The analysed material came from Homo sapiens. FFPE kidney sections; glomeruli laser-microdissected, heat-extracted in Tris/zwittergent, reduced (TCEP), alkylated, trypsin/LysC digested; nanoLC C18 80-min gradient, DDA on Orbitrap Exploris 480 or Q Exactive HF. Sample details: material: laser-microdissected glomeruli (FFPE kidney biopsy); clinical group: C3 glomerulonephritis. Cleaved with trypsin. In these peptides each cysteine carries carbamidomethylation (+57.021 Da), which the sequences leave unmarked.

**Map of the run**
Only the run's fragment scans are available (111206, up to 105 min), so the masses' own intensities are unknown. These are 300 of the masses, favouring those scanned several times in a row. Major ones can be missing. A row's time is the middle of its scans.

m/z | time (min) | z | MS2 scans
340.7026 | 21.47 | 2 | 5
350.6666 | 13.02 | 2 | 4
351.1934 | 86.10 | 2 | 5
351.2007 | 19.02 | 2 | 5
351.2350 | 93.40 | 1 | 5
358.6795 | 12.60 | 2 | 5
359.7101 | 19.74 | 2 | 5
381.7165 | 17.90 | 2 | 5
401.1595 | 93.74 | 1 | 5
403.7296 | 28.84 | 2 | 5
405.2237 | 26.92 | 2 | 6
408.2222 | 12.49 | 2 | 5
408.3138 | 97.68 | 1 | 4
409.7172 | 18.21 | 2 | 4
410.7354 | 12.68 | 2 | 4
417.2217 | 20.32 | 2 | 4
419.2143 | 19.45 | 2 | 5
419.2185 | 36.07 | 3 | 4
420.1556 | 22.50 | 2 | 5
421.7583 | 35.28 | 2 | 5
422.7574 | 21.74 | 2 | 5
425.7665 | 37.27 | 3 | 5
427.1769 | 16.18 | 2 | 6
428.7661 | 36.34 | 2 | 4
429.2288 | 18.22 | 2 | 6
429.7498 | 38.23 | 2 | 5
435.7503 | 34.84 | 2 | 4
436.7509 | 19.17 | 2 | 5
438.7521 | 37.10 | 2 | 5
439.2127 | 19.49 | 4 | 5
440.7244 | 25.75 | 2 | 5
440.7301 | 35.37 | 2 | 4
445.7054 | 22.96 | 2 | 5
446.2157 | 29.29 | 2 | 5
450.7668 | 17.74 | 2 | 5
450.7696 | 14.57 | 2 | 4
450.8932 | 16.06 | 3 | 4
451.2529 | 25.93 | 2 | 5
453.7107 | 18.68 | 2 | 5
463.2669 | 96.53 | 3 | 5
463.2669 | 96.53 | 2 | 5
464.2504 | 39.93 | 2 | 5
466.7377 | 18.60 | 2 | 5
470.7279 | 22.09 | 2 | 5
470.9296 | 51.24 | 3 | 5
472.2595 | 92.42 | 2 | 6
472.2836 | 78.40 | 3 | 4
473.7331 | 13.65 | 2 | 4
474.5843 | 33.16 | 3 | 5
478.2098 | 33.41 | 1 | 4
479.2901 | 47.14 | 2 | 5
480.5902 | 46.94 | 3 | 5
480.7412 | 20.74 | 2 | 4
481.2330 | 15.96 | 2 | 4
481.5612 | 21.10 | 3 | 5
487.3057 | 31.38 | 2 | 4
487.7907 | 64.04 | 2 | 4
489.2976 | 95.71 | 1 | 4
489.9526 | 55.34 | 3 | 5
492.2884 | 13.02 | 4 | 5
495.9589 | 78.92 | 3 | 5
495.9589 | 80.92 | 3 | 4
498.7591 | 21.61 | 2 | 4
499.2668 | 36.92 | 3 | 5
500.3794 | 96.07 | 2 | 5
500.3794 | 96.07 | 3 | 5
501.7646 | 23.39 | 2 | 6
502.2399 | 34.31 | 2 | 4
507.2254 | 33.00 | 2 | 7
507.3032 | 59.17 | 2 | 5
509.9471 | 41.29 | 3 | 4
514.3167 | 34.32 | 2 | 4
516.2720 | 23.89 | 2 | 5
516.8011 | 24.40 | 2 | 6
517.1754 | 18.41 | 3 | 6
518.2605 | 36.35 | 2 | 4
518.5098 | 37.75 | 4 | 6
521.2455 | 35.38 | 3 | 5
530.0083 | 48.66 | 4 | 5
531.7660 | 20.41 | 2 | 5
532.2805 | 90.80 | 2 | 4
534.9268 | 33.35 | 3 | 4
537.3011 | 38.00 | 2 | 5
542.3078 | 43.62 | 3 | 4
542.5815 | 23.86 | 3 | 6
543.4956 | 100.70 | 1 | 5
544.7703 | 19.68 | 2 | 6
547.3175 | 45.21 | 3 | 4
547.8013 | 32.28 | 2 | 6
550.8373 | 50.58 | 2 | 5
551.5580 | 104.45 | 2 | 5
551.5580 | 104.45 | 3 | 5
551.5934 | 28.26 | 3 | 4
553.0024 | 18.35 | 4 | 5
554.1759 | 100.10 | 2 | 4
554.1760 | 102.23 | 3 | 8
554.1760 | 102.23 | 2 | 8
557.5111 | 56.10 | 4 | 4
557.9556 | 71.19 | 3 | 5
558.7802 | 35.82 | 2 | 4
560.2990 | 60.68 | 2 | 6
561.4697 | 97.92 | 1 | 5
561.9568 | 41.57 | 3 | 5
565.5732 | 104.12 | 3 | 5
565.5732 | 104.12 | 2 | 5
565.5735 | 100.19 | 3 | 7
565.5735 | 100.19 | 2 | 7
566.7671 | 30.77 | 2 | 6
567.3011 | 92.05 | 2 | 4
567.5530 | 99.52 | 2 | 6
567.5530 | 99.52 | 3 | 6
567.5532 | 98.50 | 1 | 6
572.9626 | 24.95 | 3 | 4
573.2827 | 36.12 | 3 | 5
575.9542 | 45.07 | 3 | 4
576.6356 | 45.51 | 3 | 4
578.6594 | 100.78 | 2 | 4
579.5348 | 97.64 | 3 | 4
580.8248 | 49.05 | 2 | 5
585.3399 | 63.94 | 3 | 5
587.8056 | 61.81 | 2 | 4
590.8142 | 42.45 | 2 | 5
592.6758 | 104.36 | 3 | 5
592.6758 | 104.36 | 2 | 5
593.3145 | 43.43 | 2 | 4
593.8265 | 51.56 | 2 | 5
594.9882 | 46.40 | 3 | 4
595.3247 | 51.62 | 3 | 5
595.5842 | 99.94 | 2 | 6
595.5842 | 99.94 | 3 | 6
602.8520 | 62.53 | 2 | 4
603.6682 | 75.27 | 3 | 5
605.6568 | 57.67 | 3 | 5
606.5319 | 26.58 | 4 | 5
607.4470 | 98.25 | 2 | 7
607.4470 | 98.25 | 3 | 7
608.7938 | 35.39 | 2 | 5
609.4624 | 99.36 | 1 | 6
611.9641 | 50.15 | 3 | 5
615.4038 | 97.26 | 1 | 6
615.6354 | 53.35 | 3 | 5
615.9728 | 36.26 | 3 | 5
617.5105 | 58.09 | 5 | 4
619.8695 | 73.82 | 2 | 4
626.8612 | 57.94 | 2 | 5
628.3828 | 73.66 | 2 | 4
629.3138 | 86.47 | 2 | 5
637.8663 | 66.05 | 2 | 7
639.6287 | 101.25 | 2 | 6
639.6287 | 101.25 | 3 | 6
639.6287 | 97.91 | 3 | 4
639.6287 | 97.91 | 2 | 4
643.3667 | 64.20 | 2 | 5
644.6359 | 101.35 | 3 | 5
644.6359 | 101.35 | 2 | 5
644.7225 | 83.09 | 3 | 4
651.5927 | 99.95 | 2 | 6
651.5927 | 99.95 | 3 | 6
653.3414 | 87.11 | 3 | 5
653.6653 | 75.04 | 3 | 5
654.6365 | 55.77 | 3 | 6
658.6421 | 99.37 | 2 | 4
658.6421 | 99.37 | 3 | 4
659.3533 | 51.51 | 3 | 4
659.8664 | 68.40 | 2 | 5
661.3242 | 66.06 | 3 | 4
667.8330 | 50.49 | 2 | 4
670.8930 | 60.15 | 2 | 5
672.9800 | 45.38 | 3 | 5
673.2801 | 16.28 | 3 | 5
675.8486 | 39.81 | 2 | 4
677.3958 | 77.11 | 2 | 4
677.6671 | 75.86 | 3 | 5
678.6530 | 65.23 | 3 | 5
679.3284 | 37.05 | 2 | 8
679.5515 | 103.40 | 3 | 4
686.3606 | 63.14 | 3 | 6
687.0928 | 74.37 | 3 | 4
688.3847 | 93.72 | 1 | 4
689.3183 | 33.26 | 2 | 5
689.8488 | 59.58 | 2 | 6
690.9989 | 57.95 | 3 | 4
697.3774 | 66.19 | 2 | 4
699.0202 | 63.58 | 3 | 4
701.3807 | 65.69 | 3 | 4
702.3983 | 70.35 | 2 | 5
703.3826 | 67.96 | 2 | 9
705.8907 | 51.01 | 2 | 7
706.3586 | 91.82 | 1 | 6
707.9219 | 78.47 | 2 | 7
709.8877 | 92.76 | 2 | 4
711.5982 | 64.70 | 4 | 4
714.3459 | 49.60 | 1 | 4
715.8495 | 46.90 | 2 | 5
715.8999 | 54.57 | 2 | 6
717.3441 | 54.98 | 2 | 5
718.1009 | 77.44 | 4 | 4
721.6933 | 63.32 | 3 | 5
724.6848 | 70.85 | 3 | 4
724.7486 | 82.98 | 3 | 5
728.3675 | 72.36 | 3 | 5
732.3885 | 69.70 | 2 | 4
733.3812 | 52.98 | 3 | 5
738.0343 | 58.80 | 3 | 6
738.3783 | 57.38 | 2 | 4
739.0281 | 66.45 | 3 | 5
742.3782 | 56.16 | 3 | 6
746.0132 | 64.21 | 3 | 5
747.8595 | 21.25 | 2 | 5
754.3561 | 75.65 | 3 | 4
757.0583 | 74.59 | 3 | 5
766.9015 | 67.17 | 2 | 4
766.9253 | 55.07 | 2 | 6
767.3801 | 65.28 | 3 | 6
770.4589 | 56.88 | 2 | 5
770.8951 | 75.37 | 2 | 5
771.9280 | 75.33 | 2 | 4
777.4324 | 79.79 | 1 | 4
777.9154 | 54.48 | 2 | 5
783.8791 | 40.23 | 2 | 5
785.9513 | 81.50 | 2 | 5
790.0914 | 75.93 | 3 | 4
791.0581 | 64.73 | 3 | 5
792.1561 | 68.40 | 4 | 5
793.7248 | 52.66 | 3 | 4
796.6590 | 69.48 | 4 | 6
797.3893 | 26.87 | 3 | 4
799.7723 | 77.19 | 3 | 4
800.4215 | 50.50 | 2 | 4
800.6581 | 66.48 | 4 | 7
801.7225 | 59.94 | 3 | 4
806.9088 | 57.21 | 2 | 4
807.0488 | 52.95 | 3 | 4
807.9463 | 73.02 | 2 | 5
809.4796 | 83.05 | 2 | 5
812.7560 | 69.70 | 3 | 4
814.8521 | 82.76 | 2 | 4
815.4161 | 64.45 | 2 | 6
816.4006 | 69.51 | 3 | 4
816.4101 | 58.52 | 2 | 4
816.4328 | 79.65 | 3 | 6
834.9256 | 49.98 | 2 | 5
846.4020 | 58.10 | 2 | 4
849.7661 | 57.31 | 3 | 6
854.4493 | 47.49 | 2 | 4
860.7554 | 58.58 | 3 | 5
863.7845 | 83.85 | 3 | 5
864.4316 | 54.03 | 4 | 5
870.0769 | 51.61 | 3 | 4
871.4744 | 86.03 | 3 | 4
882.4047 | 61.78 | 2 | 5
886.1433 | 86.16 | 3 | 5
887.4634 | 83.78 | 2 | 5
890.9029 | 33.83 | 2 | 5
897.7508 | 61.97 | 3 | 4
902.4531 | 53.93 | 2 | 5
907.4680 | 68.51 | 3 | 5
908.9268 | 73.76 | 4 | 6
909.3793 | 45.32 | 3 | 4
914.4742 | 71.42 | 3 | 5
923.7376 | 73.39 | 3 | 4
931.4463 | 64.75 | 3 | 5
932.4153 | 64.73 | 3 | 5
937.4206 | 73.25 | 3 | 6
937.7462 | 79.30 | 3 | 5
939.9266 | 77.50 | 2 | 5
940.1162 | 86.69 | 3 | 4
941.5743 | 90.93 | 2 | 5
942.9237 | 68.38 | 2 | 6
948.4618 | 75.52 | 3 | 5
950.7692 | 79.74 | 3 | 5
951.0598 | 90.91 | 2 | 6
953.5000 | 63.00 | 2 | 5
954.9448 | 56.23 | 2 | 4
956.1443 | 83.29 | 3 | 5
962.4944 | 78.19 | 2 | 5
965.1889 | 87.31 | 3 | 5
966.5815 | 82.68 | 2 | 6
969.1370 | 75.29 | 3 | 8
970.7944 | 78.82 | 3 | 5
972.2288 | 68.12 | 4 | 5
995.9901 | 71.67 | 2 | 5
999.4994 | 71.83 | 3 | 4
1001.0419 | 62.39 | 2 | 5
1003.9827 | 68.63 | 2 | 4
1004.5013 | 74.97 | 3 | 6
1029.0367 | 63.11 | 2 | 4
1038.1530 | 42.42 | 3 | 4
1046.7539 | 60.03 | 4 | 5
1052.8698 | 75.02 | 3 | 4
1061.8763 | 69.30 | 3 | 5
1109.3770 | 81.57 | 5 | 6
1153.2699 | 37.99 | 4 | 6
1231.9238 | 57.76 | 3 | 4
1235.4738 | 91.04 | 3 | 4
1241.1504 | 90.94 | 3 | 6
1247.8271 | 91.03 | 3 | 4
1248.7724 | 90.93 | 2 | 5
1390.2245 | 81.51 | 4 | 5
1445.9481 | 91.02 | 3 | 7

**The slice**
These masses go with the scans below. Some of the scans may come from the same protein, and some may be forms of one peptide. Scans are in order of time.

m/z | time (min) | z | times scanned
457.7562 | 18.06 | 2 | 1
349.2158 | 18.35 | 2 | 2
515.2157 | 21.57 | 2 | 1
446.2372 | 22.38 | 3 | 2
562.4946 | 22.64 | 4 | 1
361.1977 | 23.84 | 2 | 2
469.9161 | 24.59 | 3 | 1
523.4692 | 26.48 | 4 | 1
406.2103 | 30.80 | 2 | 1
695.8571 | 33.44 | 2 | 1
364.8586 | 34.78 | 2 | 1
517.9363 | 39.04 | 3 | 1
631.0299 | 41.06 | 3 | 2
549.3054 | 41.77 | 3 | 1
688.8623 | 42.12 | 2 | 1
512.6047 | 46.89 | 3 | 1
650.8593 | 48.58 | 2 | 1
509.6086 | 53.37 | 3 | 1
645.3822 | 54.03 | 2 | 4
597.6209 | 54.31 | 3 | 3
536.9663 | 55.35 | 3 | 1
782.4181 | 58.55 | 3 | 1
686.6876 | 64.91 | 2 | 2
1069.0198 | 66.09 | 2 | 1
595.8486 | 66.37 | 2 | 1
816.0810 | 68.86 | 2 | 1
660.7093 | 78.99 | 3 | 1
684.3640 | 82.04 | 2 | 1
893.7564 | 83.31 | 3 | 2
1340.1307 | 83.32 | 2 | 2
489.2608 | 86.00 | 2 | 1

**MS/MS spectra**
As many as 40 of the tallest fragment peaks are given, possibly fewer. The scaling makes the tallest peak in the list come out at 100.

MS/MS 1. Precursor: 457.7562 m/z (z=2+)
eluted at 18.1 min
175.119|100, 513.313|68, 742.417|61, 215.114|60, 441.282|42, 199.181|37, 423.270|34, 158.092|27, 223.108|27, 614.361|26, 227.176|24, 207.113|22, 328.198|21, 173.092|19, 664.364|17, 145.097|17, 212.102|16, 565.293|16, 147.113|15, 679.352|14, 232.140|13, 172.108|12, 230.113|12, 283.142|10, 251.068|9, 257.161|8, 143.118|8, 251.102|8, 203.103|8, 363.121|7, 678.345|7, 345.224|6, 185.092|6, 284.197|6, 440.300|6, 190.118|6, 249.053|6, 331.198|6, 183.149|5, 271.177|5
Assignments:
175.119 y1 +R
232.140 y2 +G
513.313 y5 +PIA
257.161 y5(2+)
614.361 y6 +T
742.417 y8 +GA
173.092 b2 +AT
230.113 b3 +G
158.092 y1-NH3
215.114 y2-NH3
212.102 b3-H2O
283.142 b4-H2O
145.097 a2
Sequence: ATGATPIAGR (confident)
Protein: Small ribosomal subunit protein uS2 (RPSA, P08865) (or a close relative)

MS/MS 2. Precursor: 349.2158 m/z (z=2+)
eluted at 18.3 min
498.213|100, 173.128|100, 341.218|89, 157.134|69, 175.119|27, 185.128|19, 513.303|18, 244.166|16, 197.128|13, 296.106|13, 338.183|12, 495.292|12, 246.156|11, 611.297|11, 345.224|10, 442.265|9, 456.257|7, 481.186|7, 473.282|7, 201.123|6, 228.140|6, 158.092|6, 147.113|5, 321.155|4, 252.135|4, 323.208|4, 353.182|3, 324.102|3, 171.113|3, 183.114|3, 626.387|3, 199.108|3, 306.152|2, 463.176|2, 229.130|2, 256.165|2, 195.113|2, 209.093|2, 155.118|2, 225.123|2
Assignments:
147.113 y1 +K
244.166 y2 +P
341.218 y3 +P
442.265 y4 +T
513.303 y5 +A
626.387 y6 +L
185.128 b2 +AL
256.165 b3 +A
323.208 y3-H2O
495.292 y5-H2O
157.134 a2
Sequence: ALATPPK (confident)
Protein: PDZ and LIM domain protein 2 (PDLIM2, Q96JY6)

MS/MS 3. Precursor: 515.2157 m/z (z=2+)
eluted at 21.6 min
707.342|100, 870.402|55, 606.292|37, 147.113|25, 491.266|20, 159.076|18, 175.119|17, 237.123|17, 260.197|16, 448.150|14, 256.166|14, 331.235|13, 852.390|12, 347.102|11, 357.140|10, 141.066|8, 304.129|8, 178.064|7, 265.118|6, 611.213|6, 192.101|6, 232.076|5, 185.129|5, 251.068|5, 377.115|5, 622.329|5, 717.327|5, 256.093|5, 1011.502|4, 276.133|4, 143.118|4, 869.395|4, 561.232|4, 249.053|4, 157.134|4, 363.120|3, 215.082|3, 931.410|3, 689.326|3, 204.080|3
Assignments:
175.119 y1 +R
622.329 y5
869.395 y7 +CS
Sequence: CCSYNIGR (tentative)
Protein: Fibrillin-1 (FBN1, P35555), if the peptide is right

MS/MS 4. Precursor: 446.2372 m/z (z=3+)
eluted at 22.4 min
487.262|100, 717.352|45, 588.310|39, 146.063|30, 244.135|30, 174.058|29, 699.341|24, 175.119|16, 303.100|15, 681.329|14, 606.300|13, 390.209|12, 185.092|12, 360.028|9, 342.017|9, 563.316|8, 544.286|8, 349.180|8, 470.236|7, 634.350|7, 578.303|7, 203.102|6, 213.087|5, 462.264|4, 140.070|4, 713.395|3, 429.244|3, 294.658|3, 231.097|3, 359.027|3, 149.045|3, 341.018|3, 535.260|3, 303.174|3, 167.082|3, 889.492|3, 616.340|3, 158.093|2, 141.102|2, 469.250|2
Assignments:
175.119 y1 +R
349.180 y3 +SS
462.264 y4 +L
563.316 y5 +T
634.350 y6 +A
535.260 b4
606.300 b5 +A
158.093 y1-NH3
616.340 y6-H2O
713.395 y7-H2O
578.303 a5
Sequence: QRYSAPATLSSR (fairly confident)
Protein: PDZ and LIM domain protein 2 (PDLIM2, Q96JY6)

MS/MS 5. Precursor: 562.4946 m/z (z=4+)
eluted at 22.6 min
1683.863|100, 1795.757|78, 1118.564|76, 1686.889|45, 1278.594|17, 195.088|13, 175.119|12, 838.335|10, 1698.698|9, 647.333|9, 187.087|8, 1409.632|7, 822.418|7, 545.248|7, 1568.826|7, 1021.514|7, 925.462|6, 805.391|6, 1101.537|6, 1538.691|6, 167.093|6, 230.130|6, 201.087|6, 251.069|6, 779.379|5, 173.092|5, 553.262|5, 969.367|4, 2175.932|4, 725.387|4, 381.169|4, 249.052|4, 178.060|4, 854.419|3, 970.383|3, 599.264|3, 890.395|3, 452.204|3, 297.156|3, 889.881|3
Assignments:
175.119 y1 +R
822.418 y6
1021.514 y8 +AQ
1118.564 y9 +P
1278.594 y10 +C
1409.632 y11 +M
1538.691 y12 +E
1698.698 y13 +C
1795.757 y14 +P
599.264 y14(3+)
2175.932 y17 +WGH
452.204 b4
838.335 b7 +PCE
969.367 b8 +M
805.391 y6-NH3
1101.537 y9-NH3
889.881 y14-NH3(2+)
230.130 a2
167.093 internal GH-CO
195.088 internal GH
297.156 internal PAQ
381.169 internal WGH
Sequence: AWGHPCEMCPAQPHPCRR (confident)
Protein: Fibrillin-1 (FBN1, P35555)

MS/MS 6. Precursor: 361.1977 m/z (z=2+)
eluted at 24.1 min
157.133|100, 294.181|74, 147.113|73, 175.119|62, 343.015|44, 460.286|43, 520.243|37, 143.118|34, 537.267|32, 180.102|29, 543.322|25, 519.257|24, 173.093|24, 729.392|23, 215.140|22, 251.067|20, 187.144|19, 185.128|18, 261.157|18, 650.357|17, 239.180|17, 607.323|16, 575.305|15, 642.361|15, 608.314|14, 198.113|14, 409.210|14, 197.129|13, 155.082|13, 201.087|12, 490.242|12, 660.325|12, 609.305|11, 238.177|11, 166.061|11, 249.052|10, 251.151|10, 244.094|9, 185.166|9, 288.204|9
Assignments:
147.113 y1 +K
294.181 y2 +F
537.267 y5 +GDA
650.357 y6 +L
185.128 b2 +AL
519.257 y5-H2O
520.243 y5-NH3
157.133 a2
244.094 internal GDA
Sequence: ALGDAFK (fairly confident)
Protein: Coiled-coil domain-containing protein 71L (CCDC71L, Q8N9Z2)

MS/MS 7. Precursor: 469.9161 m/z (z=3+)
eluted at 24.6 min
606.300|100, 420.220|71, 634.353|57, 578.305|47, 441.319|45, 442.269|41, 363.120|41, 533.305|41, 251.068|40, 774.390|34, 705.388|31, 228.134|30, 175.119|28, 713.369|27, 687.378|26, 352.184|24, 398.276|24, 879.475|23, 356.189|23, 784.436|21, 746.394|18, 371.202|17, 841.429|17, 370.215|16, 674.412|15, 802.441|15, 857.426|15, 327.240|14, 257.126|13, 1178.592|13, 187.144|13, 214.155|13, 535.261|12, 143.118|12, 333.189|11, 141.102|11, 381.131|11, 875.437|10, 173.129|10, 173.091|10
Against scan 4, the neutral mass is about 71.04 Da heavier. Shared peaks include scan 4's b4 and b5. Moved by the same mass: scan 4's y3 to 420.220 (y4 here), y4 to 533.305 (y5 here), y5 to 634.353 (y6 here), y6 to 705.388 (y7 here).
Assignments:
333.189 y3 +SRA
420.220 y4 +S
533.305 y5 +L
634.353 y6 +T
705.388 y7 +A
802.441 y8 +P
535.261 b4
606.300 b5 +A
352.184 b6(2+) +P
774.390 b7 +A
875.437 b8 +T
687.378 y7-H2O
784.436 y8-H2O
857.426 b8-H2O
578.305 a5
746.394 a7
173.091 internal AT
Sequence: QRYSAPATLSSRA (confident)
Protein: PDZ and LIM domain protein 2 (PDLIM2, Q96JY6)

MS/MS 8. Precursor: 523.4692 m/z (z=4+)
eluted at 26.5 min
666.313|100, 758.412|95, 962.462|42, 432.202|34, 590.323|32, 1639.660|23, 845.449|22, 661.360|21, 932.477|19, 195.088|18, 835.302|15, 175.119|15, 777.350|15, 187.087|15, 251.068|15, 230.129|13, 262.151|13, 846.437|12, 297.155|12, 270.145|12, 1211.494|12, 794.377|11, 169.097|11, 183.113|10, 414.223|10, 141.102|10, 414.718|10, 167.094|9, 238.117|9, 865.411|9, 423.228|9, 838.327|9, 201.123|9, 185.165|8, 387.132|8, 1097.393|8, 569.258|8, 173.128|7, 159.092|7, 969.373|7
Compared with scan 5, this peptide measures about 156.10 Da lighter. Recurring here: that scan's b7, b8 and y1. Shifted by that mass: scan 5's y6 to 666.313 (y5 here), y8 to 865.411 (y7 here), y9 to 962.462 (y8 here), y14 to 1639.660 (y13 here).
Assignments:
175.119 y1 +R
432.202 y3 +PC
569.258 y4 +H
666.313 y5 +P
794.377 y6 +Q
865.411 y7 +A
962.462 y8 +P
1639.660 y13
838.327 b7
969.373 b8 +M
777.350 y6-NH3
230.129 a2
141.102 internal PA-CO
167.094 internal GH-CO
169.097 internal PA
195.088 internal GH
297.155 internal PAQ
387.132 internal PCE
159.092 immonium W
Sequence: AWGHPCEMCPAQPHPCR (confident)
Protein: Fibrillin-1 (FBN1, P35555)
Probable co-eluting peptide: LSSPATLNSR [z=2] - b2 201.123, y2 262.151, y5 590.323, y6 661.360, y7 758.412, y8 845.449, y9 932.477

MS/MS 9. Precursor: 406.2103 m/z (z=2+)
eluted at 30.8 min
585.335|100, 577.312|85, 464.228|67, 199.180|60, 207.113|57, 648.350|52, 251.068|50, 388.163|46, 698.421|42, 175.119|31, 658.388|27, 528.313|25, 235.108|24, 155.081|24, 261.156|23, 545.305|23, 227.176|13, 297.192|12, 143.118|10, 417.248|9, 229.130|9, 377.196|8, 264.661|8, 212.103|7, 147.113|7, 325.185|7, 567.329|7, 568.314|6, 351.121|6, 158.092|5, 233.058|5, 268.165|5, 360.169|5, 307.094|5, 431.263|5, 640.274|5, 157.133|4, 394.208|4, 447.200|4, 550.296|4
Assignments:
175.119 y1 +R
377.196 y3 +MA
464.228 y4 +S
577.312 y5 +I
648.350 y6 +A
235.108 b2 +YA
158.092 y1-NH3
229.130 y2-NH3
360.169 y3-NH3
447.200 y4-NH3
207.113 a2
Sequence: YAISMAR (confident)
Protein: Plastin-2 (LCP1, P13796)
Probable co-eluting peptide: ILGPGLNK [z=2] - y1 147.113, b2 227.176, y2 261.156, y4 431.263, y5 528.313, y6 585.335, y7 698.421

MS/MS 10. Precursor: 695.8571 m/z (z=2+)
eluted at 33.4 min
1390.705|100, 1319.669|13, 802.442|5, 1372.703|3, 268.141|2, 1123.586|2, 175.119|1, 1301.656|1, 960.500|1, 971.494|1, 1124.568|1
Assignments:
802.442 y8
960.500 y10 +SA
1123.586 y11 +Y
268.141 b2 +(pyro)-QR
971.494 b9
1301.656 b12 +SSR
1390.705 p
Sequence: (pyro)-QRYSAPATLSSRA (fairly confident)
Protein: PDZ and LIM domain protein 2 (PDLIM2, Q96JY6)

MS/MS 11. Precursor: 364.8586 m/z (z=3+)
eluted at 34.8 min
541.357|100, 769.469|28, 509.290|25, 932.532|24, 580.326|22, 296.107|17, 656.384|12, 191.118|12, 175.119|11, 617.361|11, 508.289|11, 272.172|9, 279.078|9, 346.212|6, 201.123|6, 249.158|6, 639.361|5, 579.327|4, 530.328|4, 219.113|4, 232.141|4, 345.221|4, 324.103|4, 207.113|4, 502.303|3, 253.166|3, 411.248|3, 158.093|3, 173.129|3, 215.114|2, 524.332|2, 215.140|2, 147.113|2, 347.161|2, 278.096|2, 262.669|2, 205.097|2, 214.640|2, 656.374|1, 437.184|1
Assignments:
175.119 y1 +R
272.172 y2 +P
214.640 y3(2+) +R
541.357 y4 +I
656.384 y5 +D
769.469 y6 +L
932.532 y7 +Y
324.103 b2 +CY
437.184 b3 +L
158.093 y1-NH3
411.248 y3-NH3
524.332 y4-NH3
262.669 y4-NH3(2+)
639.361 y5-NH3
296.107 a2
Sequence: CYLDIRPR (confident)
Protein: Fibrillin-1 (FBN1, P35555)

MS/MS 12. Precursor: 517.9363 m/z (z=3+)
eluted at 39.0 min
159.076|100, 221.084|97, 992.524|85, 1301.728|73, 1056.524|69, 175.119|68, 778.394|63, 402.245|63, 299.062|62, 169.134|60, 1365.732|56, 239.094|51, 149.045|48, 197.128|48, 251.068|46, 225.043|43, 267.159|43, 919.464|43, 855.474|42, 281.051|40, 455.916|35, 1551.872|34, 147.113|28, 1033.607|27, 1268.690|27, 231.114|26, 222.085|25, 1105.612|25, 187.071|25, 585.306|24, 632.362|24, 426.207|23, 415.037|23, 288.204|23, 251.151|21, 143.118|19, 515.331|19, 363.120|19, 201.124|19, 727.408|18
Assignments:
175.119 y1 +R
288.204 y2 +L
402.245 y4 +GG
515.331 y5 +I
919.464 y8 +QEM(ox)
1056.524 y9 +H
585.306 y10(2+) +I
1268.690 y11 +V
1365.732 y12 +P
455.916 y12(3+)
187.071 b2 +DA
727.408 y7-CH4SO
992.524 y9-CH4SO
1105.612 y10-CH4SO
1301.728 y12-CH4SO
159.076 a2
Sequence: DAPVIHQEM(ox)IGGLR (confident)
Protein: Complement C3 (C3, P01024)

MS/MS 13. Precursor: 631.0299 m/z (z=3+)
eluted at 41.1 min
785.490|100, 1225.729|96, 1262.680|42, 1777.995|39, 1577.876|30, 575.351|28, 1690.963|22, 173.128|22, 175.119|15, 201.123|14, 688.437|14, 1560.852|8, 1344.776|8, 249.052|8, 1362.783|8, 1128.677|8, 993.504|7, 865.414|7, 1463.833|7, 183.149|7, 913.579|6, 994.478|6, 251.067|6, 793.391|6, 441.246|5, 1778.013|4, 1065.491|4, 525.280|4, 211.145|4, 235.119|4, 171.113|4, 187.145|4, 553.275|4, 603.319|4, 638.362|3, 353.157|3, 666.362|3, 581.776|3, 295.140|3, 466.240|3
Assignments:
175.119 y1 +R
575.351 y5
688.437 y6 +L
785.490 y7 +P
913.579 y8 +K
1128.677 y10 +SQ
1225.729 y11 +P
1362.783 y12 +H
1463.833 y13 +T
1577.876 y14 +N
1690.963 y15 +I
1777.995 y16 +S
201.123 b2 +LS
666.362 b6
1344.776 y12-H2O
1560.852 y14-NH3
173.128 a2
638.362 a6
183.149 internal PL-CO
211.145 internal PL
235.119 internal HP
353.157 internal NTH
441.246 internal PSQK
466.240 internal INTH
Sequence: LSINTHPSQKPLSITVR (confident)
Protein: Complement C3 (C3, P01024)

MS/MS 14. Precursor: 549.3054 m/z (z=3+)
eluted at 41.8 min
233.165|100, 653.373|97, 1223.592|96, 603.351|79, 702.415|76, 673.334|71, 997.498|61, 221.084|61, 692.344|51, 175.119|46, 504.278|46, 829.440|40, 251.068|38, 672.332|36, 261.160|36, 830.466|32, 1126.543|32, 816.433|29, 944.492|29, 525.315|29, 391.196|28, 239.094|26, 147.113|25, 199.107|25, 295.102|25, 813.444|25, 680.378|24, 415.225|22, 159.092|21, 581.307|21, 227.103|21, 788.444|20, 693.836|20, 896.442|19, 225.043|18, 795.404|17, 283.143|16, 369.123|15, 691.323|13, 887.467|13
Assignments:
175.119 y1 +R
391.196 y3 +SE
504.278 y4 +L
603.351 y5 +V
702.415 y6 +V
830.466 y7 +Q
525.315 b5
653.373 b6 +Q
816.433 b7 +Y
944.492 b8 +Q
813.444 y7-NH3
788.444 a7
Sequence: LRSPAQYQVVLSER (confident)
Protein: Nicotinate phosphoribosyltransferase (NAPRT, Q6XQN6)
Probable co-eluting peptide: IFYPETTDVYDRK [z=3] - y1 147.113, b2 261.160, y4 581.307, y5 680.378, y6 795.404, y8 997.498, y9 1126.543, y10 1223.592

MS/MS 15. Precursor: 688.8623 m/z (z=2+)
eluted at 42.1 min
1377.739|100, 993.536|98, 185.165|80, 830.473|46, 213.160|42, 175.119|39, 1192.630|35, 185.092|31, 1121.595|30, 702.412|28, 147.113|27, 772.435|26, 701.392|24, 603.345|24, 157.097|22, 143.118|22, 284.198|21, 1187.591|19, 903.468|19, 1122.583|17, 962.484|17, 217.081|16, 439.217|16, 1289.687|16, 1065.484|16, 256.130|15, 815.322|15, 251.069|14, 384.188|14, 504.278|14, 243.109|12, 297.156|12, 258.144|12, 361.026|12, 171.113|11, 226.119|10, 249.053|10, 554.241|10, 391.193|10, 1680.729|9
Relative to scan 14, this peptide measures about 269.18 Da lighter. The peaks in common include that scan's y1, y3, y4, y5, y6 and y7. Shifted by that mass: scan 14's b5 to 256.130 (b3 here), b6 to 384.188 (b4 here).
Assignments:
175.119 y1 +R
391.193 y3 +SE
504.278 y4 +L
603.345 y5 +V
702.412 y6 +V
830.473 y7 +Q
993.536 y8 +Y
1121.595 y9 +Q
1192.630 y10 +A
1289.687 y11 +P
185.092 b2 +SP
256.130 b3 +A
384.188 b4 +Q
157.097 a2
185.165 internal VL-CO
213.160 internal VL
217.081 internal SE
297.156 internal PAQ
Sequence: SPAQYQVVLSER (confident)
Protein: Nicotinate phosphoribosyltransferase (NAPRT, Q6XQN6)

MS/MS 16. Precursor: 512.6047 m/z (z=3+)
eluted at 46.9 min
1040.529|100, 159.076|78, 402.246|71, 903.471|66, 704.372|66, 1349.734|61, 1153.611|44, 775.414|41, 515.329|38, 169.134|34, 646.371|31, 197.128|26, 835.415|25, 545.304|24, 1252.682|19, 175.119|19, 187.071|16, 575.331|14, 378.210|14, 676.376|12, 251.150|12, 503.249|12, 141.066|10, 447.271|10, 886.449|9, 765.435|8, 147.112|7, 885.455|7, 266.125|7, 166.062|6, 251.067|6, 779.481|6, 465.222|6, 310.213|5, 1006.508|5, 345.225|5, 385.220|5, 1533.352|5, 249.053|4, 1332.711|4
Compared with scan 12, this peptide measures about 15.99 Da lighter. Shared peaks include scan 12's b2, y1, y4 and y5. Moved by the same mass: scan 12's y8 to 903.471, y9 to 1040.529, y11 to 1252.682, y12 to 1349.734.
Assignments:
175.119 y1 +R
345.225 y3 +GL
402.246 y4 +G
515.329 y5 +I
646.371 y6 +M
775.414 y7 +E
903.471 y8 +Q
1040.529 y9 +H
1153.611 y10 +I
1252.682 y11 +V
1349.734 y12 +P
187.071 b2 +DA
385.220 y4-NH3
885.455 y8-H2O
886.449 y8-NH3
1332.711 y12-NH3
159.076 a2
169.134 internal PV-CO
197.128 internal PV
251.150 internal IH
266.125 internal HQ
310.213 internal PVI
447.271 internal PVIH
575.331 internal PVIHQ
704.372 internal PVIHQE
Sequence: DAPVIHQEMIGGLR (confident)
Protein: Complement C3 (C3, P01024)

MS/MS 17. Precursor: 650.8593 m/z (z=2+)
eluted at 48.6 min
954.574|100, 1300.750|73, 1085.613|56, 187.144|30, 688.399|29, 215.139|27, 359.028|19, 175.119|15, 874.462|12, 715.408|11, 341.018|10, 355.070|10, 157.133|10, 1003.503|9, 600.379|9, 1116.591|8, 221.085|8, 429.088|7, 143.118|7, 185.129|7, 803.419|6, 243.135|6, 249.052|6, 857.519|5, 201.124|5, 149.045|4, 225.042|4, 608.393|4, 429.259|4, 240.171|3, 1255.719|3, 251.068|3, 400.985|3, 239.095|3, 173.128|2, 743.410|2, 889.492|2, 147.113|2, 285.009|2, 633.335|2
Assignments:
175.119 y1 +R
688.399 y6
803.419 y7 +D
874.462 y8 +A
1003.503 y9 +E
1116.591 y10 +I
185.129 b2 +AI
157.133 a2
Sequence: AIIEADPLTTTR (confident)
Protein: Histone-lysine N-methyltransferase SETMAR (SETMAR, Q53H47)

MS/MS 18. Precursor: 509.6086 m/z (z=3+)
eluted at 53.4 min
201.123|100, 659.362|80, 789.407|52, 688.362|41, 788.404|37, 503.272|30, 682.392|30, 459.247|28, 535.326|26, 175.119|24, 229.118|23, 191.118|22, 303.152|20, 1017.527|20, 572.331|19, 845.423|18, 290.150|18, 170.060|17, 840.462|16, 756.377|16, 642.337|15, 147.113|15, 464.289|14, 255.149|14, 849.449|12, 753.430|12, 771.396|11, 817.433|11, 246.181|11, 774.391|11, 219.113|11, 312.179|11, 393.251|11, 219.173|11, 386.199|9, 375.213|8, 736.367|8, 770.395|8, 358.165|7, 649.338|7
Assignments:
147.113 y1 +K
246.181 y2 +V
393.251 y3 +F
464.289 y4 +A
535.326 y5 +A
682.392 y6 +F
753.430 y7 +A
840.462 y8 +S
219.113 b2 +AF
375.213 b3 +R
503.272 b4 +Q
774.391 b7 +PSS
845.423 b8 +A
756.377 b7-H2O
191.118 a2
817.433 a8
290.150 internal AFA
Sequence: AFRQPSSAFAAFVK (confident)
Protein: Complement C3 (C3, P01024)

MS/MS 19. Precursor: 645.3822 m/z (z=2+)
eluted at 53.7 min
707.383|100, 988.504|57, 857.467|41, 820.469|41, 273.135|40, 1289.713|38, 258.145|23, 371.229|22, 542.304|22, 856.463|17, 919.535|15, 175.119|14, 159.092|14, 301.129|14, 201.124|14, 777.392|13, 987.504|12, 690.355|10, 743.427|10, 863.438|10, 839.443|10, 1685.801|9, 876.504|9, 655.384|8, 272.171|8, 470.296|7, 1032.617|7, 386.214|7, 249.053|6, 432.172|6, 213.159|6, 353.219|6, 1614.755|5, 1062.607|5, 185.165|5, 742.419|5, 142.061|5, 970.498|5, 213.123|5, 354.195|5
Assignments:
175.119 y1 +R
272.171 y2 +P
707.383 y7
354.195 y7(2+)
820.469 y8 +L
919.535 y9 +V
1032.617 y10 +L
258.145 b3 +SAV
371.229 b4 +L
470.296 b5 +V
690.355 y7-NH3
353.219 b4-H2O
Sequence: SAVLVLPPSPGPR (confident)
Protein: PDZ and LIM domain protein 2 (PDLIM2, Q96JY6)

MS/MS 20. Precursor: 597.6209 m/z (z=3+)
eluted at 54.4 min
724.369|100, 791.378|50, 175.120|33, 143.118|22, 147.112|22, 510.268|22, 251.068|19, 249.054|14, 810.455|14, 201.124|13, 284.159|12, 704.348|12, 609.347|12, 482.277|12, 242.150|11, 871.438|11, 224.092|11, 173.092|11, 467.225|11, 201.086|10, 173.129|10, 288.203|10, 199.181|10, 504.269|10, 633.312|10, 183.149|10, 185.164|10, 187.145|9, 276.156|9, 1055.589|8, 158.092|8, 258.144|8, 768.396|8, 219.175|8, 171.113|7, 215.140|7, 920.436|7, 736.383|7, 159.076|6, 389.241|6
Assignments:
147.112 y1 +K
276.156 y2 +E
389.241 y3 +L
504.269 y4 +D
633.312 y5 +E
704.348 y6 +A
791.378 y7 +S
510.268 b4
609.347 b5 +V
724.369 b6 +D
871.438 b7 +F
258.144 y2-H2O
482.277 a4
159.076 internal SA
173.092 internal AE-CO
201.086 internal AE
Sequence: K(me)FGYVDFESAEDLEK (fairly confident)
Protein: Nucleolin (NCL, P19338)

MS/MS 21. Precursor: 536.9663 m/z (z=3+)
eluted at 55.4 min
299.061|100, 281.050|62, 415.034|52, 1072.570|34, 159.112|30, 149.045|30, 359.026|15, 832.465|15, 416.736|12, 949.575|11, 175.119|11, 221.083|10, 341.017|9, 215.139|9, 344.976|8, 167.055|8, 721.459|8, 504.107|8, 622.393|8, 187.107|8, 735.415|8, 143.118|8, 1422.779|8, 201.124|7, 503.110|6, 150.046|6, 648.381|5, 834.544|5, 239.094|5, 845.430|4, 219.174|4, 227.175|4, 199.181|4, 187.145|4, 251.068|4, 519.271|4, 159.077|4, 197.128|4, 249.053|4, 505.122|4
Assignments:
622.393 y5
721.459 y6 +V
834.544 y7 +I
949.575 y8 +D
1422.779 y13
187.107 b2 +SV
143.118 y1-H2O
159.112 a2
Sequence: SVTGTDVDIVFSKVK(me) (doubtful); SVTGTDVDIVFSK(me)VK (doubtful)
Protein: Tubulin polymerization-promoting protein family member 3 (TPPP3, Q9BW30), if the peptide is right

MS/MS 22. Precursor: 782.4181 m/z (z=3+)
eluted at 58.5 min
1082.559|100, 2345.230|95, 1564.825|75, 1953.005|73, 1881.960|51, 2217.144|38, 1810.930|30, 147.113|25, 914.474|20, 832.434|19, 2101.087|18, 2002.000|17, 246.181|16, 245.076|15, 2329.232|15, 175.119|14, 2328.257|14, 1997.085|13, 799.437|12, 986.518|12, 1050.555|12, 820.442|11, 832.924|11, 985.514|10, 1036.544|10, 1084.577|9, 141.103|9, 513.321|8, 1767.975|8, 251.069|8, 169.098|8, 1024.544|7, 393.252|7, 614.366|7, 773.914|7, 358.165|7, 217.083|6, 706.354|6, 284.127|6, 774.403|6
Relative to scan 18, the neutral mass is about 818.43 Da heavier. The peaks in common include that scan's y1, y2 and y3.
Assignments:
147.113 y1 +K
246.181 y2 +V
393.252 y3 +F
1024.544 y10
820.442 y15(2+)
1767.975 y16 +Q
1997.085 y18 +TQ
2217.144 y20 +GY
706.354 b6
832.434 b15(2+)
1810.930 b16 +F
1881.960 b17 +A
1953.005 b18 +A
1050.555 b19(2+) +F
169.098 b2-NH3
Sequence: KGYTQQLAFRQPSSAFAAFVK (confident)
Protein: Complement C3 (C3, P01024)

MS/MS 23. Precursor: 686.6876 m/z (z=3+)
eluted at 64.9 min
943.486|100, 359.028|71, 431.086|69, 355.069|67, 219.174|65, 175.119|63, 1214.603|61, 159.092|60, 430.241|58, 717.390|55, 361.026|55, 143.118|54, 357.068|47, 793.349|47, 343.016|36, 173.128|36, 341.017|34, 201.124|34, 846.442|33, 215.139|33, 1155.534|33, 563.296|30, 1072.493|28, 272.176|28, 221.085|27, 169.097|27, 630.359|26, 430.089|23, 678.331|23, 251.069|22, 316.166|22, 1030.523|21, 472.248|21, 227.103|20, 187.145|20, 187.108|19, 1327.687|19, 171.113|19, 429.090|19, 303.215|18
Assignments:
175.119 y1 +R
430.241 y4 +PAS
630.359 y6 +SL
717.390 y7 +S
846.442 y8 +Q(deam)
943.486 y9 +P
472.248 y9(2+)
1030.523 y10 +S
316.166 y3-NH3
563.296 y11-H2O(2+)
Sequence: GGTPAFLPSSLSPQ(deam)SSLPASR (fairly confident)
Protein: PDZ and LIM domain protein 2 (PDLIM2, Q96JY6)

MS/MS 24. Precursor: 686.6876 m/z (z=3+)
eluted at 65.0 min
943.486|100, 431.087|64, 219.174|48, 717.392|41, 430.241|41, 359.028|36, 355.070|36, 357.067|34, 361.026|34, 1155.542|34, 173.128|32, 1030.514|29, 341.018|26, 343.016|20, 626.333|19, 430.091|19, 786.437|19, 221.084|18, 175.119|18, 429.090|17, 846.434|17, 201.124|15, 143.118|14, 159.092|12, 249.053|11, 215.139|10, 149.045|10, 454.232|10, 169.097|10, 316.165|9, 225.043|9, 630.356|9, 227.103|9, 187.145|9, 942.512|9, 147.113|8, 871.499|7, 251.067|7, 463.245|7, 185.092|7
The same precursor as scan 23 and at about the same time. Shared peaks include scan 23's y1, y4, y6, y7, y8, y9 and y10.
Assignments:
175.119 y1 +R
430.241 y4 +PAS
630.356 y6 +SL
717.392 y7 +S
846.434 y8 +Q(deam)
943.486 y9 +P
1030.514 y10 +S
316.165 y3-NH3
463.245 y9-H2O(2+)
626.333 b7-H2O
Sequence: GGTPAFLPSSLSPQ(deam)SSLPASR (fairly confident)
Protein: PDZ and LIM domain protein 2 (PDLIM2, Q96JY6)

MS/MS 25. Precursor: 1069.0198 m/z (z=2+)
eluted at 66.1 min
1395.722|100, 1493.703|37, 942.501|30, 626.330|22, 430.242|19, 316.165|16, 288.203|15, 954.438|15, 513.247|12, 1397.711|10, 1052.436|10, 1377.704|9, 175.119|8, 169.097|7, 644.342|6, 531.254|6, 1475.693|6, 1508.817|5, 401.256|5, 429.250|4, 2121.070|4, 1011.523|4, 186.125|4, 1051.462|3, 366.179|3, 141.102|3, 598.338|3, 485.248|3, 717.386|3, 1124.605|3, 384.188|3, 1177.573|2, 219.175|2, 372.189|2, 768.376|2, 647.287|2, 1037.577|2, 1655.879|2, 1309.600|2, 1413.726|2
Relative to scan 23, this peptide measures about 78.98 Da heavier. Shared peaks include that scan's y1, y4 and y7.
Assignments:
175.119 y1 +R
430.242 y4 +PAS
717.386 y7 +SSL
942.501 y9 +PQ
1493.703 y14
384.188 b5
531.254 b6 +F
644.342 b7 +L
316.165 y3-NH3
1011.523 y10-H3PO4
1124.605 y11-H3PO4
1395.722 y14-H3PO4
1475.693 y14-H2O
1508.817 y15-H3PO4
1655.879 y16-H3PO4
366.179 b5-H2O
513.247 b6-H2O
626.330 b7-H2O
141.102 internal PA-CO
169.097 internal PA
429.250 internal PAFL
Sequence: GGTPAFLPSSLS(ph)PQSSLPASR (confident)
Protein: PDZ and LIM domain protein 2 (PDLIM2, Q96JY6)

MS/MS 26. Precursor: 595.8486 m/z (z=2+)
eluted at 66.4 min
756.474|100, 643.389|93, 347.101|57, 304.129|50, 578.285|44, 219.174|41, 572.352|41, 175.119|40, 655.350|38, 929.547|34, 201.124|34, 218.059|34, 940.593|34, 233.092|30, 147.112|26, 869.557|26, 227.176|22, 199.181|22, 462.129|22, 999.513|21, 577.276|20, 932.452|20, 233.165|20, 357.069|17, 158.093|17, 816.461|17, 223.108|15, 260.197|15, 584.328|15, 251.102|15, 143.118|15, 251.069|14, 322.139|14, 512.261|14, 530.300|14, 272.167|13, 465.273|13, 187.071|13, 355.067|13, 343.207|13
Assignments:
572.352 y5
643.389 y6 +A
756.474 y7 +L
869.557 y8 +L
940.593 y9 +A
251.102 b2 +YS
322.139 b3 +A
530.300 b10(2+)
233.092 b2-H2O
304.129 b3-H2O
223.108 a2
Sequence: YSALLAGNLRI (confident)
Protein: Long-chain fatty acid transport protein 3 (SLC27A3, Q5K4L6)

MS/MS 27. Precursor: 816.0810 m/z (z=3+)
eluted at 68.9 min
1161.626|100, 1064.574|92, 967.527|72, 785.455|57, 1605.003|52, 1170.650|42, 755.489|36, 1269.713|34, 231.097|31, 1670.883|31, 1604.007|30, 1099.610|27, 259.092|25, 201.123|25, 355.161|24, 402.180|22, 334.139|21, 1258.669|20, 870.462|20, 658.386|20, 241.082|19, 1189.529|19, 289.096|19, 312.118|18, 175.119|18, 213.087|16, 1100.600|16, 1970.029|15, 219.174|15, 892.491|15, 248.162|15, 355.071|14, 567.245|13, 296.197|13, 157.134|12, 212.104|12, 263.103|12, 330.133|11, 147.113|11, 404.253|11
Assignments:
147.113 y1 +K
248.162 y2 +T
404.253 y4 +GV
785.455 y8
1099.610 y11 +GKE
1170.650 y12 +A
1269.713 y13 +V
1670.883 y16 +CQL
892.491 y17(2+) +I
1970.029 y19 +DA
259.092 b2 +EE
330.133 b3 +A
241.082 b2-H2O
312.118 b3-H2O
231.097 a2
334.139 internal AFD
402.180 internal ICQ
Sequence: EEAFDAICQLVAGKEPANVGVTK (confident)
Protein: Tubulin polymerization-promoting protein family member 3 (TPPP3, Q9BW30)
Probable co-eluting peptide: EAFQPQEPDFPPPPPDLEQLR [z=3] - y1 175.119, y5 658.386, y7 870.462, y8 967.527, y9 1064.574, y10 1161.626

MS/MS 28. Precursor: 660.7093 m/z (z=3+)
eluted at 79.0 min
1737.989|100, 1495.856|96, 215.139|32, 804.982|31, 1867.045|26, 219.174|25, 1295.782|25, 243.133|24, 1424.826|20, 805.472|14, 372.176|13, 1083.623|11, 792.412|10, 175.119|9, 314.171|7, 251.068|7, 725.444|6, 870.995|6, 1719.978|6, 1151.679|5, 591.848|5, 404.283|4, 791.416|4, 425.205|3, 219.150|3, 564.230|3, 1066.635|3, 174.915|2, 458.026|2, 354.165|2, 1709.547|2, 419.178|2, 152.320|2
Assignments:
175.119 y1 +R
725.444 y6
1083.623 y10
591.848 y11(2+) +V
1295.782 y12 +L
1424.826 y13 +E
1495.856 y14 +A
804.982 y15(2+) +I
1737.989 y16 +E
1867.045 y17 +E
243.133 b2 +LE
372.176 b3 +E
1719.978 y16-H2O
354.165 b3-H2O
215.139 a2
314.171 internal EIA
Sequence: LEEIAELVASSLPSPLRR (confident)
Protein: Serine/threonine-protein phosphatase 4 regulatory subunit 3A (PPP4R3A, Q6IN85)

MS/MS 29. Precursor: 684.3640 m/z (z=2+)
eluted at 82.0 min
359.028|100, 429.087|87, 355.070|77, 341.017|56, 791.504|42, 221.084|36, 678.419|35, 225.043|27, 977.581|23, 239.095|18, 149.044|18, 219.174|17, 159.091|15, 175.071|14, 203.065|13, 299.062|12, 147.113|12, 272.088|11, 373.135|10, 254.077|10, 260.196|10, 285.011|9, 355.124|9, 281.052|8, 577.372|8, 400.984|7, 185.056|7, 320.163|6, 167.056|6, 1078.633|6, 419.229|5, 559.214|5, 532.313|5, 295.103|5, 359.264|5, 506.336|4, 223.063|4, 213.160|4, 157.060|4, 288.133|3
Assignments:
147.113 y1 +K
260.196 y2 +L
359.264 y3 +V
506.336 y4 +F
577.372 y5 +A
678.419 y6 +T
791.504 y7 +L
977.581 y8 +W
1078.633 y9 +T
203.065 b2 +DS
185.056 b2-H2O
272.088 b3-H2O
373.135 b4-H2O
559.214 b5-H2O
175.071 a2
320.163 internal TAF
419.229 internal TAFV
159.091 immonium W
Sequence: DSSTWLTAFVLK (confident)
Protein: Complement C4-A (C4A, P0C0L4)

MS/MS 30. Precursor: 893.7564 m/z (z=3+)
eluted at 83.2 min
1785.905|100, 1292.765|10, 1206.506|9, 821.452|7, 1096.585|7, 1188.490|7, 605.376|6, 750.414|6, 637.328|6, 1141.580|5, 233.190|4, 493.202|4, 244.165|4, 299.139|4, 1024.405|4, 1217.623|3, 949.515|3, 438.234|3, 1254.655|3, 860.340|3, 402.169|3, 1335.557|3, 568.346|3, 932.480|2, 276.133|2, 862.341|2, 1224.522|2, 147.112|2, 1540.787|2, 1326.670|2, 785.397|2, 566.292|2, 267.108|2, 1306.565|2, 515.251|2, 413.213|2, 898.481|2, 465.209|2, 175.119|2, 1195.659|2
Assignments:
147.112 y1 +K
438.234 y3 +YQ
566.292 y4 +Q
637.328 y5 +A
750.414 y6 +L
821.452 y7 +A
949.515 y8 +Q
1096.585 y9 +F
1195.659 y10 +V
1326.670 y11 +M
1206.506 b12
932.480 y8-NH3
1188.490 b12-H2O
1335.557 b13-H2O
299.139 a2
Sequence: YYGGGYGSTQATFMVFQALAQYQK (fairly confident)
Protein: Complement C3 (C3, P01024)

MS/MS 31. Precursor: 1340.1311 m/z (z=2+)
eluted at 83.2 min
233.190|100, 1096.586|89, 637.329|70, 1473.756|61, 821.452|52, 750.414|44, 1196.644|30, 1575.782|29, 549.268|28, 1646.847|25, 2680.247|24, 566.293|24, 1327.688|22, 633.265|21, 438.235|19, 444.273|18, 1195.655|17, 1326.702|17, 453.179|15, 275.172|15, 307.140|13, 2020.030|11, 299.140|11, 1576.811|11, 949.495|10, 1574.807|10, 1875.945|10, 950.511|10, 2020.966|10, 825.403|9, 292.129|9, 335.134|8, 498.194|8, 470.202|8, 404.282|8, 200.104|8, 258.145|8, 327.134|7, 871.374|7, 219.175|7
The same neutral mass as scan 30, at another charge and at about the same time. Recurring here: that scan's y3, y4, y5, y6, y7, y9 and y10.
Assignments:
275.172 y2 +QK
438.235 y3 +Y
566.293 y4 +Q
637.329 y5 +A
750.414 y6 +L
821.452 y7 +A
1096.586 y9 +FQ
1195.655 y10 +V
1326.702 y11 +M
1473.756 y12 +F
1574.807 y13 +T
327.134 b2 +YY
498.194 b5 +GGG
258.145 y2-NH3
549.268 y4-NH3
299.140 a2
470.202 a5
200.104 internal QA
292.129 internal QY
335.134 internal YGGG
Sequence: YYGGGYGSTQATFMVFQALAQYQK (confident)
Protein: Complement C3 (C3, P01024)

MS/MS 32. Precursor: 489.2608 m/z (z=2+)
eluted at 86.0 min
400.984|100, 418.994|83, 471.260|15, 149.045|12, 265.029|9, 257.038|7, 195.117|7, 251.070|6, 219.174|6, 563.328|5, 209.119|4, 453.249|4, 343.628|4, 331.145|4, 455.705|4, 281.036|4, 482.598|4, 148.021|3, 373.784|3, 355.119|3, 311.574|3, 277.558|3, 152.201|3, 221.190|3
Assignments: nothing assigned
Sequence: not identified

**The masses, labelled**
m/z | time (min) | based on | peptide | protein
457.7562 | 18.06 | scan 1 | ATGATPIAGR | RPSA (or a close relative)
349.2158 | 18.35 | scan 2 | ALATPPK | PDLIM2
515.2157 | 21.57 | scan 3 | CCSYNIGR (only a guess) | FBN1, if the peptide is right
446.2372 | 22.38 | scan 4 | QRYSAPATLSSR | PDLIM2
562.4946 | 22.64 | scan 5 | AWGHPCEMCPAQPHPCRR | FBN1
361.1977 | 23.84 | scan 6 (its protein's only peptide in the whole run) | ALGDAFK | CCDC71L (rests on one peptide)
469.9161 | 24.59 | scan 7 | QRYSAPATLSSRA | PDLIM2
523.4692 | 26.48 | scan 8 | AWGHPCEMCPAQPHPCR | FBN1
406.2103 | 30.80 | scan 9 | YAISMAR | LCP1
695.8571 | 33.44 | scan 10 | (pyro)-QRYSAPATLSSRA | PDLIM2
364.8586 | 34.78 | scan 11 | CYLDIRPR | FBN1
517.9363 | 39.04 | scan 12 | DAPVIHQEM(ox)IGGLR | C3
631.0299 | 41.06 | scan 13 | LSINTHPSQKPLSITVR | C3
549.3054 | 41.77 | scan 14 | LRSPAQYQVVLSER | NAPRT
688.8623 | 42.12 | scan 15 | SPAQYQVVLSER | NAPRT
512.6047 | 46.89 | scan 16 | DAPVIHQEMIGGLR | C3
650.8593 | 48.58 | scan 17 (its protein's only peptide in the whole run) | AIIEADPLTTTR | SETMAR (rests on one peptide)
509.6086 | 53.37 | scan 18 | AFRQPSSAFAAFVK | C3
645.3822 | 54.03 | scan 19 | SAVLVLPPSPGPR | PDLIM2
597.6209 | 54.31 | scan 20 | K(me)FGYVDFESAEDLEK | NCL
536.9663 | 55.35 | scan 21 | SVTGTDVDIVFSKVK(me) (only a guess) | TPPP3, if the peptide is right
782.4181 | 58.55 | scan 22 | KGYTQQLAFRQPSSAFAAFVK | C3
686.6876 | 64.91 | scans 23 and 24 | GGTPAFLPSSLSPQ(deam)SSLPASR | PDLIM2
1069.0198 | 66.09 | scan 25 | GGTPAFLPSSLS(ph)PQSSLPASR | PDLIM2
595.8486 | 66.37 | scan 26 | YSALLAGNLRI | SLC27A3
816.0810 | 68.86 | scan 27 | EEAFDAICQLVAGKEPANVGVTK | TPPP3
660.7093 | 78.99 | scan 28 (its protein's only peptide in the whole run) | LEEIAELVASSLPSPLRR | PPP4R3A (rests on one peptide)
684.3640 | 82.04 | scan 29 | DSSTWLTAFVLK | C4A
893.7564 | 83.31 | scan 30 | YYGGGYGSTQATFMVFQALAQYQK | C3
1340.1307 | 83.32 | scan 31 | YYGGGYGSTQATFMVFQALAQYQK | C3
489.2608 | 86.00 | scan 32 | unknown | -

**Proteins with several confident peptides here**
- Scans 2, 4, 7, 10, 19, 23, 24 and 25: 5 peptides of PDZ and LIM domain protein 2 (PDLIM2, Q96JY6). These scans cover residues 189-201, 255-282 and 340-352 of its 352 residues.
- Scans 5, 8 and 11: 3 peptides of Fibrillin-1 (FBN1, P35555). These scans cover residues 216-233 and 1534-1541 of its 2871 residues. Scan 3 may belong here too.
- Scans 12, 13, 16, 18, 22, 30 and 31: 5 peptides of Complement C3 (C3, P01024). These scans cover residues 409-425, 1051-1071, 1121-1134 and 1261-1284 of its 1663 residues.
- Scans 14 and 15: 2 peptides of Nicotinate phosphoribosyltransferase (NAPRT, Q6XQN6). These scans cover residues 511-524 of its 538 residues.